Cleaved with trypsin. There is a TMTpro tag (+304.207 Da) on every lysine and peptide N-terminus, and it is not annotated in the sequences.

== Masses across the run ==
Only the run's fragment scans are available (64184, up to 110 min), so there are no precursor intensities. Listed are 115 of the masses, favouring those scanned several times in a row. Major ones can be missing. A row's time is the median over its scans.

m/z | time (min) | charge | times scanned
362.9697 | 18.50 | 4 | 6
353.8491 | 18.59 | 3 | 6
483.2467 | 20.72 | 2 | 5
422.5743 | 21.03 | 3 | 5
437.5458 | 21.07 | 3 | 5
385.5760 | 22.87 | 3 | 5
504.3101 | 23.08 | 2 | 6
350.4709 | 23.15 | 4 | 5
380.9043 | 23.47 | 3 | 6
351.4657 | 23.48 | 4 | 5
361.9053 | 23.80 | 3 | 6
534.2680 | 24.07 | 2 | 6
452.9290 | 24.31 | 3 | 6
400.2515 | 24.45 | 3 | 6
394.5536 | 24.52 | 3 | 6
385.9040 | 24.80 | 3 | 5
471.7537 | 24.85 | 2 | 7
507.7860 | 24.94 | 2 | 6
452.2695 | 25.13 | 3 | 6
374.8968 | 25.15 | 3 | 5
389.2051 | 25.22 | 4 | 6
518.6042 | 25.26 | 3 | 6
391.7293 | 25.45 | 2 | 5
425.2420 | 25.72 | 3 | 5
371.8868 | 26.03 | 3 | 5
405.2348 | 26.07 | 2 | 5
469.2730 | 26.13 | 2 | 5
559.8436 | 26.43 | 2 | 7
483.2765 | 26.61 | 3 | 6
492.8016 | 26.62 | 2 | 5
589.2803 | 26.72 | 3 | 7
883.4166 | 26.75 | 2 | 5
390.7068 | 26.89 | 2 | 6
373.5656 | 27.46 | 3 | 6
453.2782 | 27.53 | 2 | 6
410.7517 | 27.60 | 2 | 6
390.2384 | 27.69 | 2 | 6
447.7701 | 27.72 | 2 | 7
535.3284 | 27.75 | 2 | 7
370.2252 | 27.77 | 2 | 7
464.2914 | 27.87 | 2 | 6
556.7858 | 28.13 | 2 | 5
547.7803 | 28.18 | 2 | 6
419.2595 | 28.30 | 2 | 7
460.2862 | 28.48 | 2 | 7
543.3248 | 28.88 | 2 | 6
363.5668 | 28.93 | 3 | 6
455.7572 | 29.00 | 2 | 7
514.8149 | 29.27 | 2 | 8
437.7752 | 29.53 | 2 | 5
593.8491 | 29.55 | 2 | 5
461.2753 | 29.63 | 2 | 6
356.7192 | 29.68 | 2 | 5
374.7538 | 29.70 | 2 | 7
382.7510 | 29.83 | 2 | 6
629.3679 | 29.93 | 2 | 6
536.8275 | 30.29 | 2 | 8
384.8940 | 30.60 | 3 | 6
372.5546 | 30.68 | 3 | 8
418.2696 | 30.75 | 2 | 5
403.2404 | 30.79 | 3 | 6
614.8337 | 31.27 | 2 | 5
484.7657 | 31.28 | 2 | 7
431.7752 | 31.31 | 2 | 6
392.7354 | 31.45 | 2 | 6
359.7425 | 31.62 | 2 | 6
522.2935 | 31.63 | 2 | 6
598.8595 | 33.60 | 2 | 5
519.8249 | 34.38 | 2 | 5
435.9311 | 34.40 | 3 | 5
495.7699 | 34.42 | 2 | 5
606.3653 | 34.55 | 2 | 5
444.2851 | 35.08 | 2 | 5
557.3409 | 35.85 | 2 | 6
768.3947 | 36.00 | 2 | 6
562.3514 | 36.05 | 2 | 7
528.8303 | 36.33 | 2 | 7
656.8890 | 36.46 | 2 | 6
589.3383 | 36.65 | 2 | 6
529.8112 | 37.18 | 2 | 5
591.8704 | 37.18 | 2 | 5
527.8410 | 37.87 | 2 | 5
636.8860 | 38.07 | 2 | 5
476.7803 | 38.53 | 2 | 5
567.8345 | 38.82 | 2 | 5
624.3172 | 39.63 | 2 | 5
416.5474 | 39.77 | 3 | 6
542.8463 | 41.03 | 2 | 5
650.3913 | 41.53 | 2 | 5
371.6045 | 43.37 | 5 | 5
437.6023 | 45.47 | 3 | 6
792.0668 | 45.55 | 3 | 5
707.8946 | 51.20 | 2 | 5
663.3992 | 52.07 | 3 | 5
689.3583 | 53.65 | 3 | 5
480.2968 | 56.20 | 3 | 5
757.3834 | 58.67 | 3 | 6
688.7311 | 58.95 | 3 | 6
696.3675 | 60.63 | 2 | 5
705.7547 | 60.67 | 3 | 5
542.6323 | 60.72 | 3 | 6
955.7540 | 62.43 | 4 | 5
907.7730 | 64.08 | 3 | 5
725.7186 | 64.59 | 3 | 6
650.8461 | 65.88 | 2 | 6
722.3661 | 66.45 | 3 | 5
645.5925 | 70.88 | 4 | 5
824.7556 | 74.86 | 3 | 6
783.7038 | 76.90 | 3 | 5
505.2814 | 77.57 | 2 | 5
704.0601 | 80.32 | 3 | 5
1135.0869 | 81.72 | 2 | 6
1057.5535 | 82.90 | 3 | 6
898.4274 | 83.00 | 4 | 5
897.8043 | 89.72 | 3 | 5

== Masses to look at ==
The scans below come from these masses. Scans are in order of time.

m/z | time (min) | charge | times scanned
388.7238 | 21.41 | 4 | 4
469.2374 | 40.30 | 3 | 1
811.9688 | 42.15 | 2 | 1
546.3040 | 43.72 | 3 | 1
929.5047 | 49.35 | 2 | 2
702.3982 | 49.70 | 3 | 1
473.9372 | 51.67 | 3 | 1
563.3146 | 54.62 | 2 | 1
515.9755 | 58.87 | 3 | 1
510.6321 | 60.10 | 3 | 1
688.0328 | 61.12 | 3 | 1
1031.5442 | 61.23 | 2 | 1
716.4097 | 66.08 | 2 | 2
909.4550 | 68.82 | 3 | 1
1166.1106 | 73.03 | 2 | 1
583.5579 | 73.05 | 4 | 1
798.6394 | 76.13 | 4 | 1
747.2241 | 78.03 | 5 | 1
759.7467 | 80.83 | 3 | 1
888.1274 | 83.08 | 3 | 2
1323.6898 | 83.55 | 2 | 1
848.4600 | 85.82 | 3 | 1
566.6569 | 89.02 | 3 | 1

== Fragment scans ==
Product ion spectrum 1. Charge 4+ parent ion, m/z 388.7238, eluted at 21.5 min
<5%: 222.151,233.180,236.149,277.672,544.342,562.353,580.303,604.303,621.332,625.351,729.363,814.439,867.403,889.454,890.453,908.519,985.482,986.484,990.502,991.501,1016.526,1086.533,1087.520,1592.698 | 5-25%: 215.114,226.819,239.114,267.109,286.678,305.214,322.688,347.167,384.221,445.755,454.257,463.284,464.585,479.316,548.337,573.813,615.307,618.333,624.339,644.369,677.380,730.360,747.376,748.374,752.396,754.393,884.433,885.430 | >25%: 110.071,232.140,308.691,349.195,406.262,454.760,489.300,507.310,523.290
Putative peptide: TTHEKDGR
Confidence: 98%
Interpreted peaks:
m/z 110.071: H immonium
m/z 215.114: y2-17
m/z 232.140: y2
m/z 239.114: internal TH
m/z 267.109: internal HE
m/z 305.214: whole tag
m/z 322.688: b3(2+)
m/z 347.167: y3
m/z 349.195: y6(3+)
m/z 384.221: precursor-18(4+)
m/z 406.262: b1
m/z 445.755: y5-18(2+)
m/z 454.760: y5(2+)
m/z 479.316: a2
m/z 489.300: b2-18
m/z 507.310: b2
m/z 523.290: y6(2+)
m/z 544.342: internal EK-18
m/z 548.337: internal KD
m/z 562.353: internal EK
m/z 573.813: y7(2+)
m/z 644.369: b3
m/z 677.380: internal EKD
m/z 814.439: internal HEKD
m/z 908.519: y5

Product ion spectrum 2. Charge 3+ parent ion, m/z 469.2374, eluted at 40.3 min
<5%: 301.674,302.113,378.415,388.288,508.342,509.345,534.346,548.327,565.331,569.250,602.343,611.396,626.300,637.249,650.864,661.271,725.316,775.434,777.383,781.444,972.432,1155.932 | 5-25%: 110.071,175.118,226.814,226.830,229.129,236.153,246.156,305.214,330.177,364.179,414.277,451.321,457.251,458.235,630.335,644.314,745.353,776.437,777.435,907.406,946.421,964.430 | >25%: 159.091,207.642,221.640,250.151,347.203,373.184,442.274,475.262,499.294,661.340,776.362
Putative peptide: HGMDWQTAR
Confidence: 99%
Interpreted peaks:
m/z 110.071: H immonium
m/z 159.091: W immonium
m/z 175.118: y1
m/z 221.640: b1(2+)
m/z 229.129: y2-17
m/z 246.156: y2
m/z 250.151: b2(2+)
m/z 302.113: internal DW
m/z 305.214: whole tag
m/z 330.177: y3-17
m/z 347.203: y3
m/z 364.179: b4-18(2+)
m/z 373.184: b4(2+)
m/z 414.277: a1
m/z 442.274: b1
m/z 457.251: y4-18
m/z 458.235: y4-17
m/z 475.262: y4
m/z 499.294: b2
m/z 602.343: a3
m/z 630.335: b3
m/z 644.314: y5-17
m/z 661.340: y5
m/z 776.362: y6
m/z 907.406: y7
m/z 946.421: y8-18
m/z 964.430: y8

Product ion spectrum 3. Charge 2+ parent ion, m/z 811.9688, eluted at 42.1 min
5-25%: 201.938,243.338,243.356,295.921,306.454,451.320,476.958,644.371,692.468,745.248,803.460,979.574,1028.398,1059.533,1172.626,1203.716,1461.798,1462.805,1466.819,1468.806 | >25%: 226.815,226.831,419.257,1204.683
Putative peptide: NPQTGEQIK
Confidence: 95%
Interpreted peaks:
m/z 419.257: b1
m/z 451.320: y1
m/z 644.371: b3
m/z 692.468: y3
m/z 803.460: precursor-17(2+)
m/z 979.574: y6
m/z 1059.533: b7
m/z 1172.626: b8
m/z 1204.683: y8

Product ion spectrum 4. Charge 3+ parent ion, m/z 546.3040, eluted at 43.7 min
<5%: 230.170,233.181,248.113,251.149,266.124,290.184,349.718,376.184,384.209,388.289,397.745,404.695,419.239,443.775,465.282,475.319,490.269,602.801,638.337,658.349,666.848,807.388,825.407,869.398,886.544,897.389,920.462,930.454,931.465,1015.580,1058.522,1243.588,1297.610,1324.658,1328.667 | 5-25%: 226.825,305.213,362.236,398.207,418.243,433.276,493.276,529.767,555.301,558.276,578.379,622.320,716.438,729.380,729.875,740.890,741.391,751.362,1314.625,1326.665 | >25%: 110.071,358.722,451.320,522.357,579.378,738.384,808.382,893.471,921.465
Putative peptide: GMEEGLHGAK
Confidence: 99%
Interpreted peaks:
m/z 110.071: H immonium
m/z 251.149: internal LH
m/z 266.124: internal HGA
m/z 305.213: whole tag
m/z 358.722: y4(2+)
m/z 362.236: b1
m/z 443.775: y6(2+)
m/z 451.320: y1
m/z 465.282: a2
m/z 493.276: b2
m/z 522.357: y2
m/z 529.767: b7(2+)
m/z 558.276: b8(2+)
m/z 579.378: y3
m/z 622.320: b3
m/z 638.337: y9(2+)
m/z 716.438: y4
m/z 751.362: b4
m/z 808.382: b5
m/z 886.544: y6
m/z 893.471: a6
m/z 921.465: b6
m/z 1015.580: y7
m/z 1058.522: b7

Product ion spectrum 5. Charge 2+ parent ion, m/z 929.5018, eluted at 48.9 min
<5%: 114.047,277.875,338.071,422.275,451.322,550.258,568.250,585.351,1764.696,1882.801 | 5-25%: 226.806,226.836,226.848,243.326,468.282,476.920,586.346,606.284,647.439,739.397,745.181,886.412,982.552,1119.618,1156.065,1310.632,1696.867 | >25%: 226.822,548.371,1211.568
Putative peptide: YAAEHGYDVPK
Confidence: 99%
Interpreted peaks:
m/z 451.322: y1
m/z 468.282: b1
m/z 548.371: y2
m/z 606.284: b8(2+)
m/z 647.439: y3
m/z 739.397: b4
m/z 982.552: y6
m/z 1119.618: y7
m/z 1211.568: b8
m/z 1310.632: b9

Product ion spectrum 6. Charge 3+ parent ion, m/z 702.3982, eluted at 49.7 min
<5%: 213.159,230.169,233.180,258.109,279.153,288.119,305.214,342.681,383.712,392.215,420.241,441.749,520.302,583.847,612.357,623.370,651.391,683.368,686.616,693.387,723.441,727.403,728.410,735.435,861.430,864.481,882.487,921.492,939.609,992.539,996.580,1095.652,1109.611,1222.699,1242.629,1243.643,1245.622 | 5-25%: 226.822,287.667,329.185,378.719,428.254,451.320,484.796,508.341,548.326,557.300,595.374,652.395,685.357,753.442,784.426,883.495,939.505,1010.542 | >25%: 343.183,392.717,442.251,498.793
Putative peptide: DHQVVIVAGETGSGK
Confidence: 99%
Interpreted peaks:
m/z 213.159: internal VI
m/z 258.109: internal AGE
m/z 279.153: b2(2+)
m/z 288.119: internal GET
m/z 305.214: whole tag
m/z 343.183: b3(2+)
m/z 383.712: b4-18(2+)
m/z 392.717: b4(2+)
m/z 420.241: b1
m/z 441.749: y6(2+)
m/z 442.251: b5(2+)
m/z 451.320: y1
m/z 498.793: b6(2+)
m/z 508.341: y2
m/z 548.326: b7(2+)
m/z 557.300: b2
m/z 583.847: b8(2+)
m/z 595.374: y3
m/z 612.357: b9(2+)
m/z 652.395: y4
m/z 685.357: b3
m/z 727.403: b11(2+)
m/z 735.435: y5-18
m/z 753.442: y5
m/z 784.426: b4
m/z 864.481: y6-18
m/z 882.487: y6
m/z 883.495: b5
m/z 921.492: y7-18
m/z 939.505: y7
m/z 992.539: y8-18
m/z 996.580: b6
m/z 1010.542: y8
m/z 1095.652: b7
m/z 1109.611: y9
m/z 1222.699: y10

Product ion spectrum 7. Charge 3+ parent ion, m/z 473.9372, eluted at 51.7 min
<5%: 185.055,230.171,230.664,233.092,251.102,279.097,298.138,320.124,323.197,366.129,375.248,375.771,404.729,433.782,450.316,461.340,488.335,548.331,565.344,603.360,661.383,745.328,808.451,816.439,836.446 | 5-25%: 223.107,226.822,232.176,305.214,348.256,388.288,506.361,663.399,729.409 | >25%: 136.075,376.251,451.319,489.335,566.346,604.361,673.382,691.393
Putative peptide: ALDSYDK
Confidence: 99%
Interpreted peaks:
m/z 136.075: Y immonium
m/z 223.107: internal SY-28
m/z 233.092: internal SY-18
m/z 251.102: internal SY
m/z 279.097: internal YD
m/z 305.214: whole tag
m/z 348.256: a1
m/z 366.129: internal DSY
m/z 376.251: b1
m/z 451.319: y1
m/z 461.340: a2
m/z 489.335: b2
m/z 548.331: y2-18
m/z 566.346: y2
m/z 604.361: b3
m/z 663.399: a4
m/z 673.382: b4-18
m/z 691.393: b4
m/z 729.409: y3
m/z 816.439: y4
m/z 836.446: b5-18

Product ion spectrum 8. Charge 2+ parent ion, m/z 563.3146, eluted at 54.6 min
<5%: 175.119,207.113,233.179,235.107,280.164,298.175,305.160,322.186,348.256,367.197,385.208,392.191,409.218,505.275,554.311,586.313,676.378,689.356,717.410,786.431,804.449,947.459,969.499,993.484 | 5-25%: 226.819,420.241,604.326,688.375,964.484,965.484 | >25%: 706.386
Putative peptide: DPSLSFR
Confidence: 99%
Interpreted peaks:
m/z 175.119: y1
m/z 207.113: internal SF-28
m/z 235.107: internal SF
m/z 280.164: internal PSL-18
m/z 298.175: internal PSL
m/z 305.160: y2-17
m/z 322.186: y2
m/z 385.208: internal PSLS
m/z 392.191: y3-17
m/z 409.218: y3
m/z 420.241: b1
m/z 505.275: y4-17
m/z 554.311: precursor-18(2+)
m/z 586.313: b3-18
m/z 604.326: b3
m/z 688.375: y6-18
m/z 689.356: y6-17
m/z 706.386: y6
m/z 717.410: b4
m/z 786.431: b5-18

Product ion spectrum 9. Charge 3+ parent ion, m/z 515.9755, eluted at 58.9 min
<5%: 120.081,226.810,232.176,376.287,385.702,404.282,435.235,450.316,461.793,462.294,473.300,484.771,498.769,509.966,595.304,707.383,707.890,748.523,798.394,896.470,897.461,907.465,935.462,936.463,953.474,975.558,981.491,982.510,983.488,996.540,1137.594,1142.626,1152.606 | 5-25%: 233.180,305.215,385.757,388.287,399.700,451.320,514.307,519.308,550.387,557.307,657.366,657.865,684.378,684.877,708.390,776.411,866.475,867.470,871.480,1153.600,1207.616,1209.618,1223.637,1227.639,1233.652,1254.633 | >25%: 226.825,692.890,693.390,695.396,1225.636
Putative peptide: VDGAEVVVK + a sodium ion in place of a proton (+21.982 Da) (site open)
Confidence: 40%
Competing matches: other (60%)
Interpreted peaks:
m/z 305.215: whole tag
m/z 376.287: a1
m/z 404.282: b1
m/z 451.320: y1
m/z 509.966: precursor-18(3+)
m/z 514.307: y7(2+)
m/z 519.308: b2
m/z 550.387: y2
m/z 748.523: y4
m/z 798.394: b5
m/z 897.461: b6
m/z 1142.626: y8

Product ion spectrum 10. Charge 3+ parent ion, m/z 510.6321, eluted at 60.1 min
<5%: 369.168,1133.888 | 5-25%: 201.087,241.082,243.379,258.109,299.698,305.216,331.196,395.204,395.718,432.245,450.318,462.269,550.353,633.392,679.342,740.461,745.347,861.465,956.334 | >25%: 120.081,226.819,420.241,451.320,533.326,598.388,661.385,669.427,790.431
Putative peptide: DIQEAAFK
Confidence: 99%
Interpreted peaks:
m/z 120.081: F immonium
m/z 201.087: internal EA
m/z 258.109: internal QE
m/z 299.698: y2(2+)
m/z 305.216: whole tag
m/z 420.241: b1
m/z 451.320: y1
m/z 533.326: b2
m/z 598.388: y2
m/z 633.392: a3
m/z 661.385: b3
m/z 669.427: y3
m/z 740.461: y4
m/z 790.431: b4
m/z 861.465: b5

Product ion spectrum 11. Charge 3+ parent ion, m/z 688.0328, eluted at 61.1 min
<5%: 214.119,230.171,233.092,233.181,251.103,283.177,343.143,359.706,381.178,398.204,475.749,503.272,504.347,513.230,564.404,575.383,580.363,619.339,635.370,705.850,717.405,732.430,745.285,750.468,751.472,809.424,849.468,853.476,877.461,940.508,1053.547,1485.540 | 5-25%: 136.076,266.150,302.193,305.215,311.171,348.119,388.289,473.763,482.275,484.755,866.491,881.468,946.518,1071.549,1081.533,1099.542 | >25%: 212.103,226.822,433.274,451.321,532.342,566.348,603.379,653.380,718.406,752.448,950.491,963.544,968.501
Putative peptide: QVADYSMPNVSDK
Confidence: 99%
Interpreted peaks:
m/z 136.076: Y immonium
m/z 212.103: internal PN
m/z 214.119: internal NV
m/z 233.092: internal YS-18
m/z 251.103: internal YS
m/z 305.215: whole tag
m/z 311.171: internal PNV
m/z 343.143: internal MPN
m/z 398.204: internal PNVS
m/z 433.274: b1
m/z 451.321: y1
m/z 473.763: y6-17(2+)
m/z 482.275: y6(2+)
m/z 504.347: a2
m/z 513.230: internal PNVSD
m/z 532.342: b2
m/z 566.348: y2
m/z 575.383: a3
m/z 603.379: b3
m/z 635.370: y3-18
m/z 653.380: y3
m/z 718.406: b4
m/z 752.448: y4
m/z 849.468: y5-17
m/z 853.476: a5
m/z 866.491: y5
m/z 881.468: b5
m/z 940.508: a6
m/z 946.518: y6-17
m/z 950.491: b6-18
m/z 963.544: y6
m/z 968.501: b6
m/z 1071.549: a7
m/z 1081.533: b7-18
m/z 1099.542: b7

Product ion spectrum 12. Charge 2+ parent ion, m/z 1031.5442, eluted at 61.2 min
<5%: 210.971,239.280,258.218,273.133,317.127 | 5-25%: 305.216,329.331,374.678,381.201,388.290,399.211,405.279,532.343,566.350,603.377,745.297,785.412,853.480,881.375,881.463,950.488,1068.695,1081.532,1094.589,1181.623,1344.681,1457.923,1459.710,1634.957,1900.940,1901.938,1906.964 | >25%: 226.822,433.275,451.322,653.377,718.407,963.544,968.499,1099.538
The same neutral mass as scan 11, at another charge and at about the same time. The peaks in common include scan 11's b4, b5, b6, b7, y1, y2, y3 and y6.
Putative peptide: QVADYSMPNVSDK
Confidence: 99%
Interpreted peaks:
m/z 305.216: whole tag
m/z 405.279: a1
m/z 433.275: b1
m/z 451.322: y1
m/z 532.343: b2
m/z 566.350: y2
m/z 603.377: b3
m/z 653.377: y3
m/z 718.407: b4
m/z 853.480: a5
m/z 881.463: b5
m/z 950.488: b6-18
m/z 963.544: y6
m/z 968.499: b6
m/z 1081.532: b7-18
m/z 1094.589: y7
m/z 1099.538: b7
m/z 1181.623: y8
m/z 1344.681: y9
m/z 1459.710: y10

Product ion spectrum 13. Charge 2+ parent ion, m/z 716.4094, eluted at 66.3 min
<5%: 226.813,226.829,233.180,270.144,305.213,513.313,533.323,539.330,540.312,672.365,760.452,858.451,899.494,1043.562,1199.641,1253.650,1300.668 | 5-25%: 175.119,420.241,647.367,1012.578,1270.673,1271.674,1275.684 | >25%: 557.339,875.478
Putative peptide: DLNIDPATLR
Confidence: 99%
Interpreted peaks:
m/z 175.119: y1
m/z 270.144: internal PAT
m/z 305.213: whole tag
m/z 420.241: b1
m/z 533.323: b2
m/z 539.330: y5-18
m/z 540.312: y5-17
m/z 557.339: y5
m/z 647.367: b3
m/z 672.365: y6
m/z 760.452: b4
m/z 858.451: b5-17
m/z 875.478: b5
m/z 899.494: y8
m/z 1012.578: y9
m/z 1043.562: b7

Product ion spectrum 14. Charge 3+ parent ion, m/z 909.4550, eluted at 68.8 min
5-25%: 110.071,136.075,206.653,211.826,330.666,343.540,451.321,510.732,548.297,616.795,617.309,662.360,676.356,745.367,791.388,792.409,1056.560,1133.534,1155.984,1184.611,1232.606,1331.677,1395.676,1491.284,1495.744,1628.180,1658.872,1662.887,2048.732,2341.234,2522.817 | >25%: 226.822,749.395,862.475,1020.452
Putative peptide: NEQDGGDLVYFQGHISPGVYAR
Confidence: 99%
Interpreted peaks:
m/z 110.071: H immonium
m/z 136.075: Y immonium
m/z 548.297: b2
m/z 662.360: y6
m/z 676.356: b3
m/z 749.395: y7
m/z 791.388: b4
m/z 862.475: y8
m/z 1020.452: b7
m/z 1056.560: y10
m/z 1133.534: b8
m/z 1184.611: y11
m/z 1232.606: b9
m/z 1331.677: y12
m/z 1395.676: b10

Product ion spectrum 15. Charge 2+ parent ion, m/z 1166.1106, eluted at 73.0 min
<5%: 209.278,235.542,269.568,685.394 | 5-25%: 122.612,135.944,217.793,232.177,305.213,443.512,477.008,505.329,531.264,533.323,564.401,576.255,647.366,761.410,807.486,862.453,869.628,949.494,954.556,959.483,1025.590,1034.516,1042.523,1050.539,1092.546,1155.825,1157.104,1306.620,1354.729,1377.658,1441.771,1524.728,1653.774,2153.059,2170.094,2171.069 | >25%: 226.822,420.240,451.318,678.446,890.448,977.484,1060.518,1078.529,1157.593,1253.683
Putative peptide: DLNNESTPMAFENIK
Confidence: 99%
Interpreted peaks:
m/z 305.213: whole tag
m/z 420.240: b1
m/z 451.318: y1
m/z 505.329: a2
m/z 533.323: b2
m/z 564.401: y2
m/z 647.366: b3
m/z 678.446: y3
m/z 761.410: b4
m/z 807.486: y4
m/z 862.453: a5
m/z 890.448: b5
m/z 949.494: a6
m/z 954.556: y5
m/z 977.484: b6
m/z 1025.590: y6
m/z 1050.539: a7
m/z 1060.518: b7-18
m/z 1078.529: b7
m/z 1157.104: precursor-18(2+)
m/z 1157.593: precursor-17(2+)
m/z 1253.683: y8
m/z 1306.620: b9
m/z 1354.729: y9
m/z 1377.658: b10
m/z 1441.771: y10
m/z 1524.728: b11
m/z 1653.774: b12

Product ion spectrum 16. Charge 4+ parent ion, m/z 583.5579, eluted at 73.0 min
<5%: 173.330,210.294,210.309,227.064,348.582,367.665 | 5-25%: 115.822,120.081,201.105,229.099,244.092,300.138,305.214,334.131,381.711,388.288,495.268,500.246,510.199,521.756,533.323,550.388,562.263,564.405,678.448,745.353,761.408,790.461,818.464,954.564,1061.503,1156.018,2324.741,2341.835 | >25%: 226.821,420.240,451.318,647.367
Same neutral mass as scan 15, in a different charge state and at about the same time. Recurring here: scan 15's b1, b2, b3, b4, y1, y2, y3 and y5.
Putative peptide: DLNNESTPMAFENIK
Confidence: 99%
Interpreted peaks:
m/z 120.081: F immonium
m/z 201.105: internal PM-28
m/z 229.099: internal PM
m/z 244.092: internal NE
m/z 300.138: internal PMA
m/z 305.214: whole tag
m/z 420.240: b1
m/z 451.318: y1
m/z 533.323: b2
m/z 564.405: y2
m/z 647.367: b3
m/z 678.448: y3
m/z 761.408: b4
m/z 790.461: y4-17
m/z 954.564: y5
m/z 1061.503: b7-17

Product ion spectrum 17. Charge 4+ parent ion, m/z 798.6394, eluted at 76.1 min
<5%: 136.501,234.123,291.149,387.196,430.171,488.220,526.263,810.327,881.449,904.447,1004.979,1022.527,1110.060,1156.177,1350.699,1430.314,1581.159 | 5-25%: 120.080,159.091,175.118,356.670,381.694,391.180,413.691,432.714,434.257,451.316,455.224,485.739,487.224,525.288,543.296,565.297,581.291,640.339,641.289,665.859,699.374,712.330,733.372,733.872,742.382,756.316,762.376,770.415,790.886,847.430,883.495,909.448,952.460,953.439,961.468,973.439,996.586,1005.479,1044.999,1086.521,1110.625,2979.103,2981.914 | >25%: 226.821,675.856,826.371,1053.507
Putative peptide: EM(ox)MNFLPSNNLDDAPVLPTNDRPDR
Confidence: 85%
Competing matches: EMM(ox)NFLPSNNLDDAPVLPTNDRPDR (15%)
Same sequence; the site is what is uncertain.
Interpreted peaks for the first candidate:
m/z 120.080: F immonium
m/z 175.118: y1
m/z 387.196: y3
m/z 434.257: b1
m/z 485.739: y8(2+)
m/z 487.224: internal TNDR
m/z 525.288: y4-18
m/z 526.263: y4-17
m/z 543.296: y4
m/z 581.291: b2
m/z 640.339: y11(2+)
m/z 641.289: y5-17
m/z 675.856: y12(2+)
m/z 712.330: b3
m/z 733.372: y13(2+)
m/z 733.872: y13(2+) iso1
m/z 762.376: b4-64
m/z 790.886: y14(2+)
m/z 826.371: b4
m/z 847.430: y15(2+)
m/z 904.447: y16(2+)
m/z 909.448: b5-64
m/z 952.460: y8-18
m/z 953.439: y8-17
m/z 961.468: y17(2+)
m/z 973.439: b5
m/z 1004.979: y18(2+)
m/z 1005.479: y18(2+) iso1
m/z 1022.527: b6-64
m/z 1044.999: y19-17(2+)
m/z 1053.507: y19(2+)
m/z 1086.521: b6
m/z 1110.060: y20(2+)
m/z 1350.699: y12

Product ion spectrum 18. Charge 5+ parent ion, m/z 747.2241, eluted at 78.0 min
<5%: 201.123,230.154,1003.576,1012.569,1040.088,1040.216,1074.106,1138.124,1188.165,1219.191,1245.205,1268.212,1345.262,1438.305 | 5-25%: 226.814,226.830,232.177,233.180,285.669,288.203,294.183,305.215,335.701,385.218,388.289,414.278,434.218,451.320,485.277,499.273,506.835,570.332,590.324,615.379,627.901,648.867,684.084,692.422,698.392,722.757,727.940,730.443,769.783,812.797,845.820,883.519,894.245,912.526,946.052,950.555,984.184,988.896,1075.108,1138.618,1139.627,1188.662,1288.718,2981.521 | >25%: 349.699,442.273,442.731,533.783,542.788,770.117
Putative peptide: HQQADLSLVEAADKYAELEKEK
Confidence: 99%
Interpreted peaks:
m/z 201.123: internal LS
m/z 285.669: b2(2+)
m/z 305.215: whole tag
m/z 349.699: b3(2+)
m/z 385.218: b4(2+)
m/z 414.278: a1
m/z 434.218: b5-17(2+)
m/z 442.273: b1
m/z 442.731: b5(2+)
m/z 451.320: y1
m/z 499.273: b6(2+)
m/z 506.835: y3(2+)
m/z 533.783: b7-18(2+)
m/z 542.788: b7(2+)
m/z 570.332: b2
m/z 590.324: b8-18(2+)
m/z 627.901: y5(2+)
m/z 648.867: b9(2+)
m/z 684.084: y9(3+)
m/z 692.422: y6(2+)
m/z 698.392: b3
m/z 727.940: y7(2+)
m/z 769.783: y12(3+)
m/z 770.117: y12(3+) iso1
m/z 812.797: y13(3+)
m/z 845.820: y14(3+)
m/z 883.519: y15(3+)
m/z 912.526: y16(3+)
m/z 1139.627: b15(2+)

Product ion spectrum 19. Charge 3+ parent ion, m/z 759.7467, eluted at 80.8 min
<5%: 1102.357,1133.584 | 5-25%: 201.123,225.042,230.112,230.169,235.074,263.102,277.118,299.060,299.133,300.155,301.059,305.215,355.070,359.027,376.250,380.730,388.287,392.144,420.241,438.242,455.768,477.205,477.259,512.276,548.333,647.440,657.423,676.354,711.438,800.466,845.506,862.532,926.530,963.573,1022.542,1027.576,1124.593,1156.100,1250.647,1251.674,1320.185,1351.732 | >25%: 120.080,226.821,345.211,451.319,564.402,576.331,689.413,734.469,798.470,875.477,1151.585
Putative peptide: DGVIADFEVTQSM(ox)LK
Confidence: 99%
Interpreted peaks:
m/z 120.080: F immonium
m/z 201.123: internal VT
m/z 230.112: internal TQ
m/z 235.074: internal SM(ox)
m/z 263.102: internal DF
m/z 277.118: internal FE
m/z 300.155: internal IAD
m/z 305.215: whole tag
m/z 392.144: internal DFE
m/z 420.241: b1
m/z 451.319: y1
m/z 477.259: b2
m/z 548.333: a3
m/z 564.402: y2
m/z 576.331: b3
m/z 647.440: y3-64
m/z 689.413: b4
m/z 711.438: y3
m/z 734.469: y4-64
m/z 798.470: y4
m/z 862.532: y5-64
m/z 875.477: b6
m/z 926.530: y5
m/z 963.573: y6-64
m/z 1022.542: b7
m/z 1027.576: y6
m/z 1133.584: b8-18
m/z 1151.585: b8
m/z 1250.647: b9

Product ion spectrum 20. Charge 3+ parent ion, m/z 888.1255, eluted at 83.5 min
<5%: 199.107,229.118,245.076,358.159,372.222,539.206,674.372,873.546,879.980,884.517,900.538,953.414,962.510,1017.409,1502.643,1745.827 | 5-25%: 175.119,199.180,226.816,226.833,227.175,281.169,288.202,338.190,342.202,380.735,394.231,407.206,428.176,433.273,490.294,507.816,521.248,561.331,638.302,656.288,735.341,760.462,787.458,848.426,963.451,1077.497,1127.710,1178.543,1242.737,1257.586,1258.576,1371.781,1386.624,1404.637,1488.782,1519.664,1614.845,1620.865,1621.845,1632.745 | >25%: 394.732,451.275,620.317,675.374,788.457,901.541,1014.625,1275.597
Putative peptide: QGANLLLLDEP(ox)TNDLDVNTMR
Confidence: 99%
Interpreted peaks:
m/z 175.119: y1
m/z 199.180: internal LL-28
m/z 227.175: internal LL
m/z 229.118: internal LD
m/z 245.076: internal DE
m/z 342.202: internal LLD
m/z 358.159: internal LDE
m/z 407.206: y3
m/z 433.273: b1
m/z 490.294: b2
m/z 521.248: y4
m/z 561.331: b3
m/z 620.317: y5
m/z 675.374: b4
m/z 735.341: y6
m/z 760.462: a5
m/z 788.457: b5
m/z 848.426: y7
m/z 873.546: a6
m/z 884.517: b6-17
m/z 901.541: b6
m/z 963.451: y8
m/z 1014.625: b7
m/z 1077.497: y9
m/z 1127.710: b8
m/z 1178.543: y10
m/z 1242.737: b9
m/z 1371.781: b10

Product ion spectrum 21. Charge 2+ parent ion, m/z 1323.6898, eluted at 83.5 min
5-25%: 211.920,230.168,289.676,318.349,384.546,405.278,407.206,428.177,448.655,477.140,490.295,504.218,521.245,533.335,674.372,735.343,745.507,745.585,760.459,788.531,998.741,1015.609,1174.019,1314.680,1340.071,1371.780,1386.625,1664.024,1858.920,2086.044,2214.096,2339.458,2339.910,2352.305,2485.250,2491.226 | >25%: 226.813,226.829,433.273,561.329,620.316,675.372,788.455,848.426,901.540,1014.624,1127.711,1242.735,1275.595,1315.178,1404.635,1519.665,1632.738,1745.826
Compared with scan 20, the neutral mass is about 15.99 Da lighter. The peaks in common include that scan's b8, b9, b10, y3, y4, y5, y6 and y7.
Putative peptide: QGANLLLLDEPTNDLDVNTMR
Confidence: 99%
Interpreted peaks:
m/z 405.278: a1
m/z 407.206: y3
m/z 428.177: internal PTND
m/z 433.273: b1
m/z 490.295: b2
m/z 504.218: y4-17
m/z 521.245: y4
m/z 533.335: a3
m/z 561.329: b3
m/z 620.316: y5
m/z 675.372: b4
m/z 735.343: y6
m/z 760.459: a5
m/z 788.455: b5
m/z 848.426: y7
m/z 901.540: b6
m/z 1014.624: b7
m/z 1127.711: b8
m/z 1242.735: b9
m/z 1275.595: y11
m/z 1314.680: precursor-18(2+)
m/z 1315.178: precursor-17(2+)
m/z 1371.780: b10
m/z 1386.625: y12-18
m/z 1404.635: y12
m/z 1519.665: y13
m/z 1632.738: y14
m/z 1745.826: y15
m/z 1858.920: y16
m/z 2086.044: y18
m/z 2214.096: y20

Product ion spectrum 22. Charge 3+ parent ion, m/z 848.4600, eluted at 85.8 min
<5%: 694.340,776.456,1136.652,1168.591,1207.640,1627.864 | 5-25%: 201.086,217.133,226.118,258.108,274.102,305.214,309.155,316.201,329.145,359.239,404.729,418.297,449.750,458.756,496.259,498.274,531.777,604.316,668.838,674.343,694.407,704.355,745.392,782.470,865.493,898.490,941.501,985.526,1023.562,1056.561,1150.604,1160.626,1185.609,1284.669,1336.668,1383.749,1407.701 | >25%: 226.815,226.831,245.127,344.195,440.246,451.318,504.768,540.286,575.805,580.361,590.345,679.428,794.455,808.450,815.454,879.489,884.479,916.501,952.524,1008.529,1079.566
Putative peptide: LFENAEAAGEALASADVEK
Confidence: 90%
Interpreted peaks:
m/z 258.108: internal AGE
m/z 274.102: internal SAD
m/z 305.214: whole tag
m/z 329.145: internal EAAG
m/z 418.297: b1
m/z 451.318: y1
m/z 580.361: y2
m/z 679.428: y3
m/z 694.407: b3
m/z 794.455: y4
m/z 808.450: b4
m/z 865.493: y5
m/z 879.489: b5
m/z 952.524: y6
m/z 1008.529: b6
m/z 1023.562: y7
m/z 1079.566: b7
m/z 1136.652: y8
m/z 1150.604: b8
m/z 1336.668: b10
m/z 1407.701: b11

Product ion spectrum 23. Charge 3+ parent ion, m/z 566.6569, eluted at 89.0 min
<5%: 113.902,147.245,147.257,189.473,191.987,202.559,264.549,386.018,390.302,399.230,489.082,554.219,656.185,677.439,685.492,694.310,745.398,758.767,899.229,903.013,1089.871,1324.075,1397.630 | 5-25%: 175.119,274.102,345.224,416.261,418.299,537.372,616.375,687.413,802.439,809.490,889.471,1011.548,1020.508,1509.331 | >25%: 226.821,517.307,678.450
Putative peptide: LFLMSDAVTAGLR
Confidence: 99%
Interpreted peaks:
m/z 175.119: y1
m/z 274.102: internal SDA
m/z 345.224: y3
m/z 390.302: a1
m/z 399.230: y4-17
m/z 416.261: y4
m/z 418.299: b1
m/z 517.307: y5
m/z 537.372: a2
m/z 616.375: y6
m/z 678.450: b3
m/z 687.413: y7
m/z 802.439: y8
m/z 809.490: b4
m/z 889.471: y9
m/z 1011.548: b6
m/z 1020.508: y10

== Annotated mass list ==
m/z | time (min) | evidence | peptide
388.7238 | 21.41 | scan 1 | TTHEKDGR
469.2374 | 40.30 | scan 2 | HGMDWQTAR
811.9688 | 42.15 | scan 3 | NPQTGEQIK
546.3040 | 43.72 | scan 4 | GMEEGLHGAK
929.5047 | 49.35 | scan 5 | YAAEHGYDVPK
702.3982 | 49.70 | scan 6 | DHQVVIVAGETGSGK
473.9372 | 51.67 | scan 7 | ALDSYDK
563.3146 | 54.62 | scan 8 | DPSLSFR
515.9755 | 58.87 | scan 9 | VDGAEVVVK with a sodium ion in place of a proton (+21.982 Da) (unlocalised) (only a guess)
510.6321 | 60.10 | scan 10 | DIQEAAFK
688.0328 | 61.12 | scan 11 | QVADYSMPNVSDK
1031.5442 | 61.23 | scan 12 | QVADYSMPNVSDK
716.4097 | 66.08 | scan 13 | DLNIDPATLR
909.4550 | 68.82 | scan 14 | NEQDGGDLVYFQGHISPGVYAR
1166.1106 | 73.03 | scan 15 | DLNNESTPMAFENIK
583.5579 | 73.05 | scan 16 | DLNNESTPMAFENIK
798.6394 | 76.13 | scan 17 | EM(ox)MNFLPSNNLDDAPVLPTNDRPDR (site uncertain)
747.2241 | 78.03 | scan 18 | HQQADLSLVEAADKYAELEKEK
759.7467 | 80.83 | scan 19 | DGVIADFEVTQSM(ox)LK
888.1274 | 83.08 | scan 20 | QGANLLLLDEP(ox)TNDLDVNTMR
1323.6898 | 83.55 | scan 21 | QGANLLLLDEPTNDLDVNTMR
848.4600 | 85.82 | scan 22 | LFENAEAAGEALASADVEK
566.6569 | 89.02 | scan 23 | LFLMSDAVTAGLR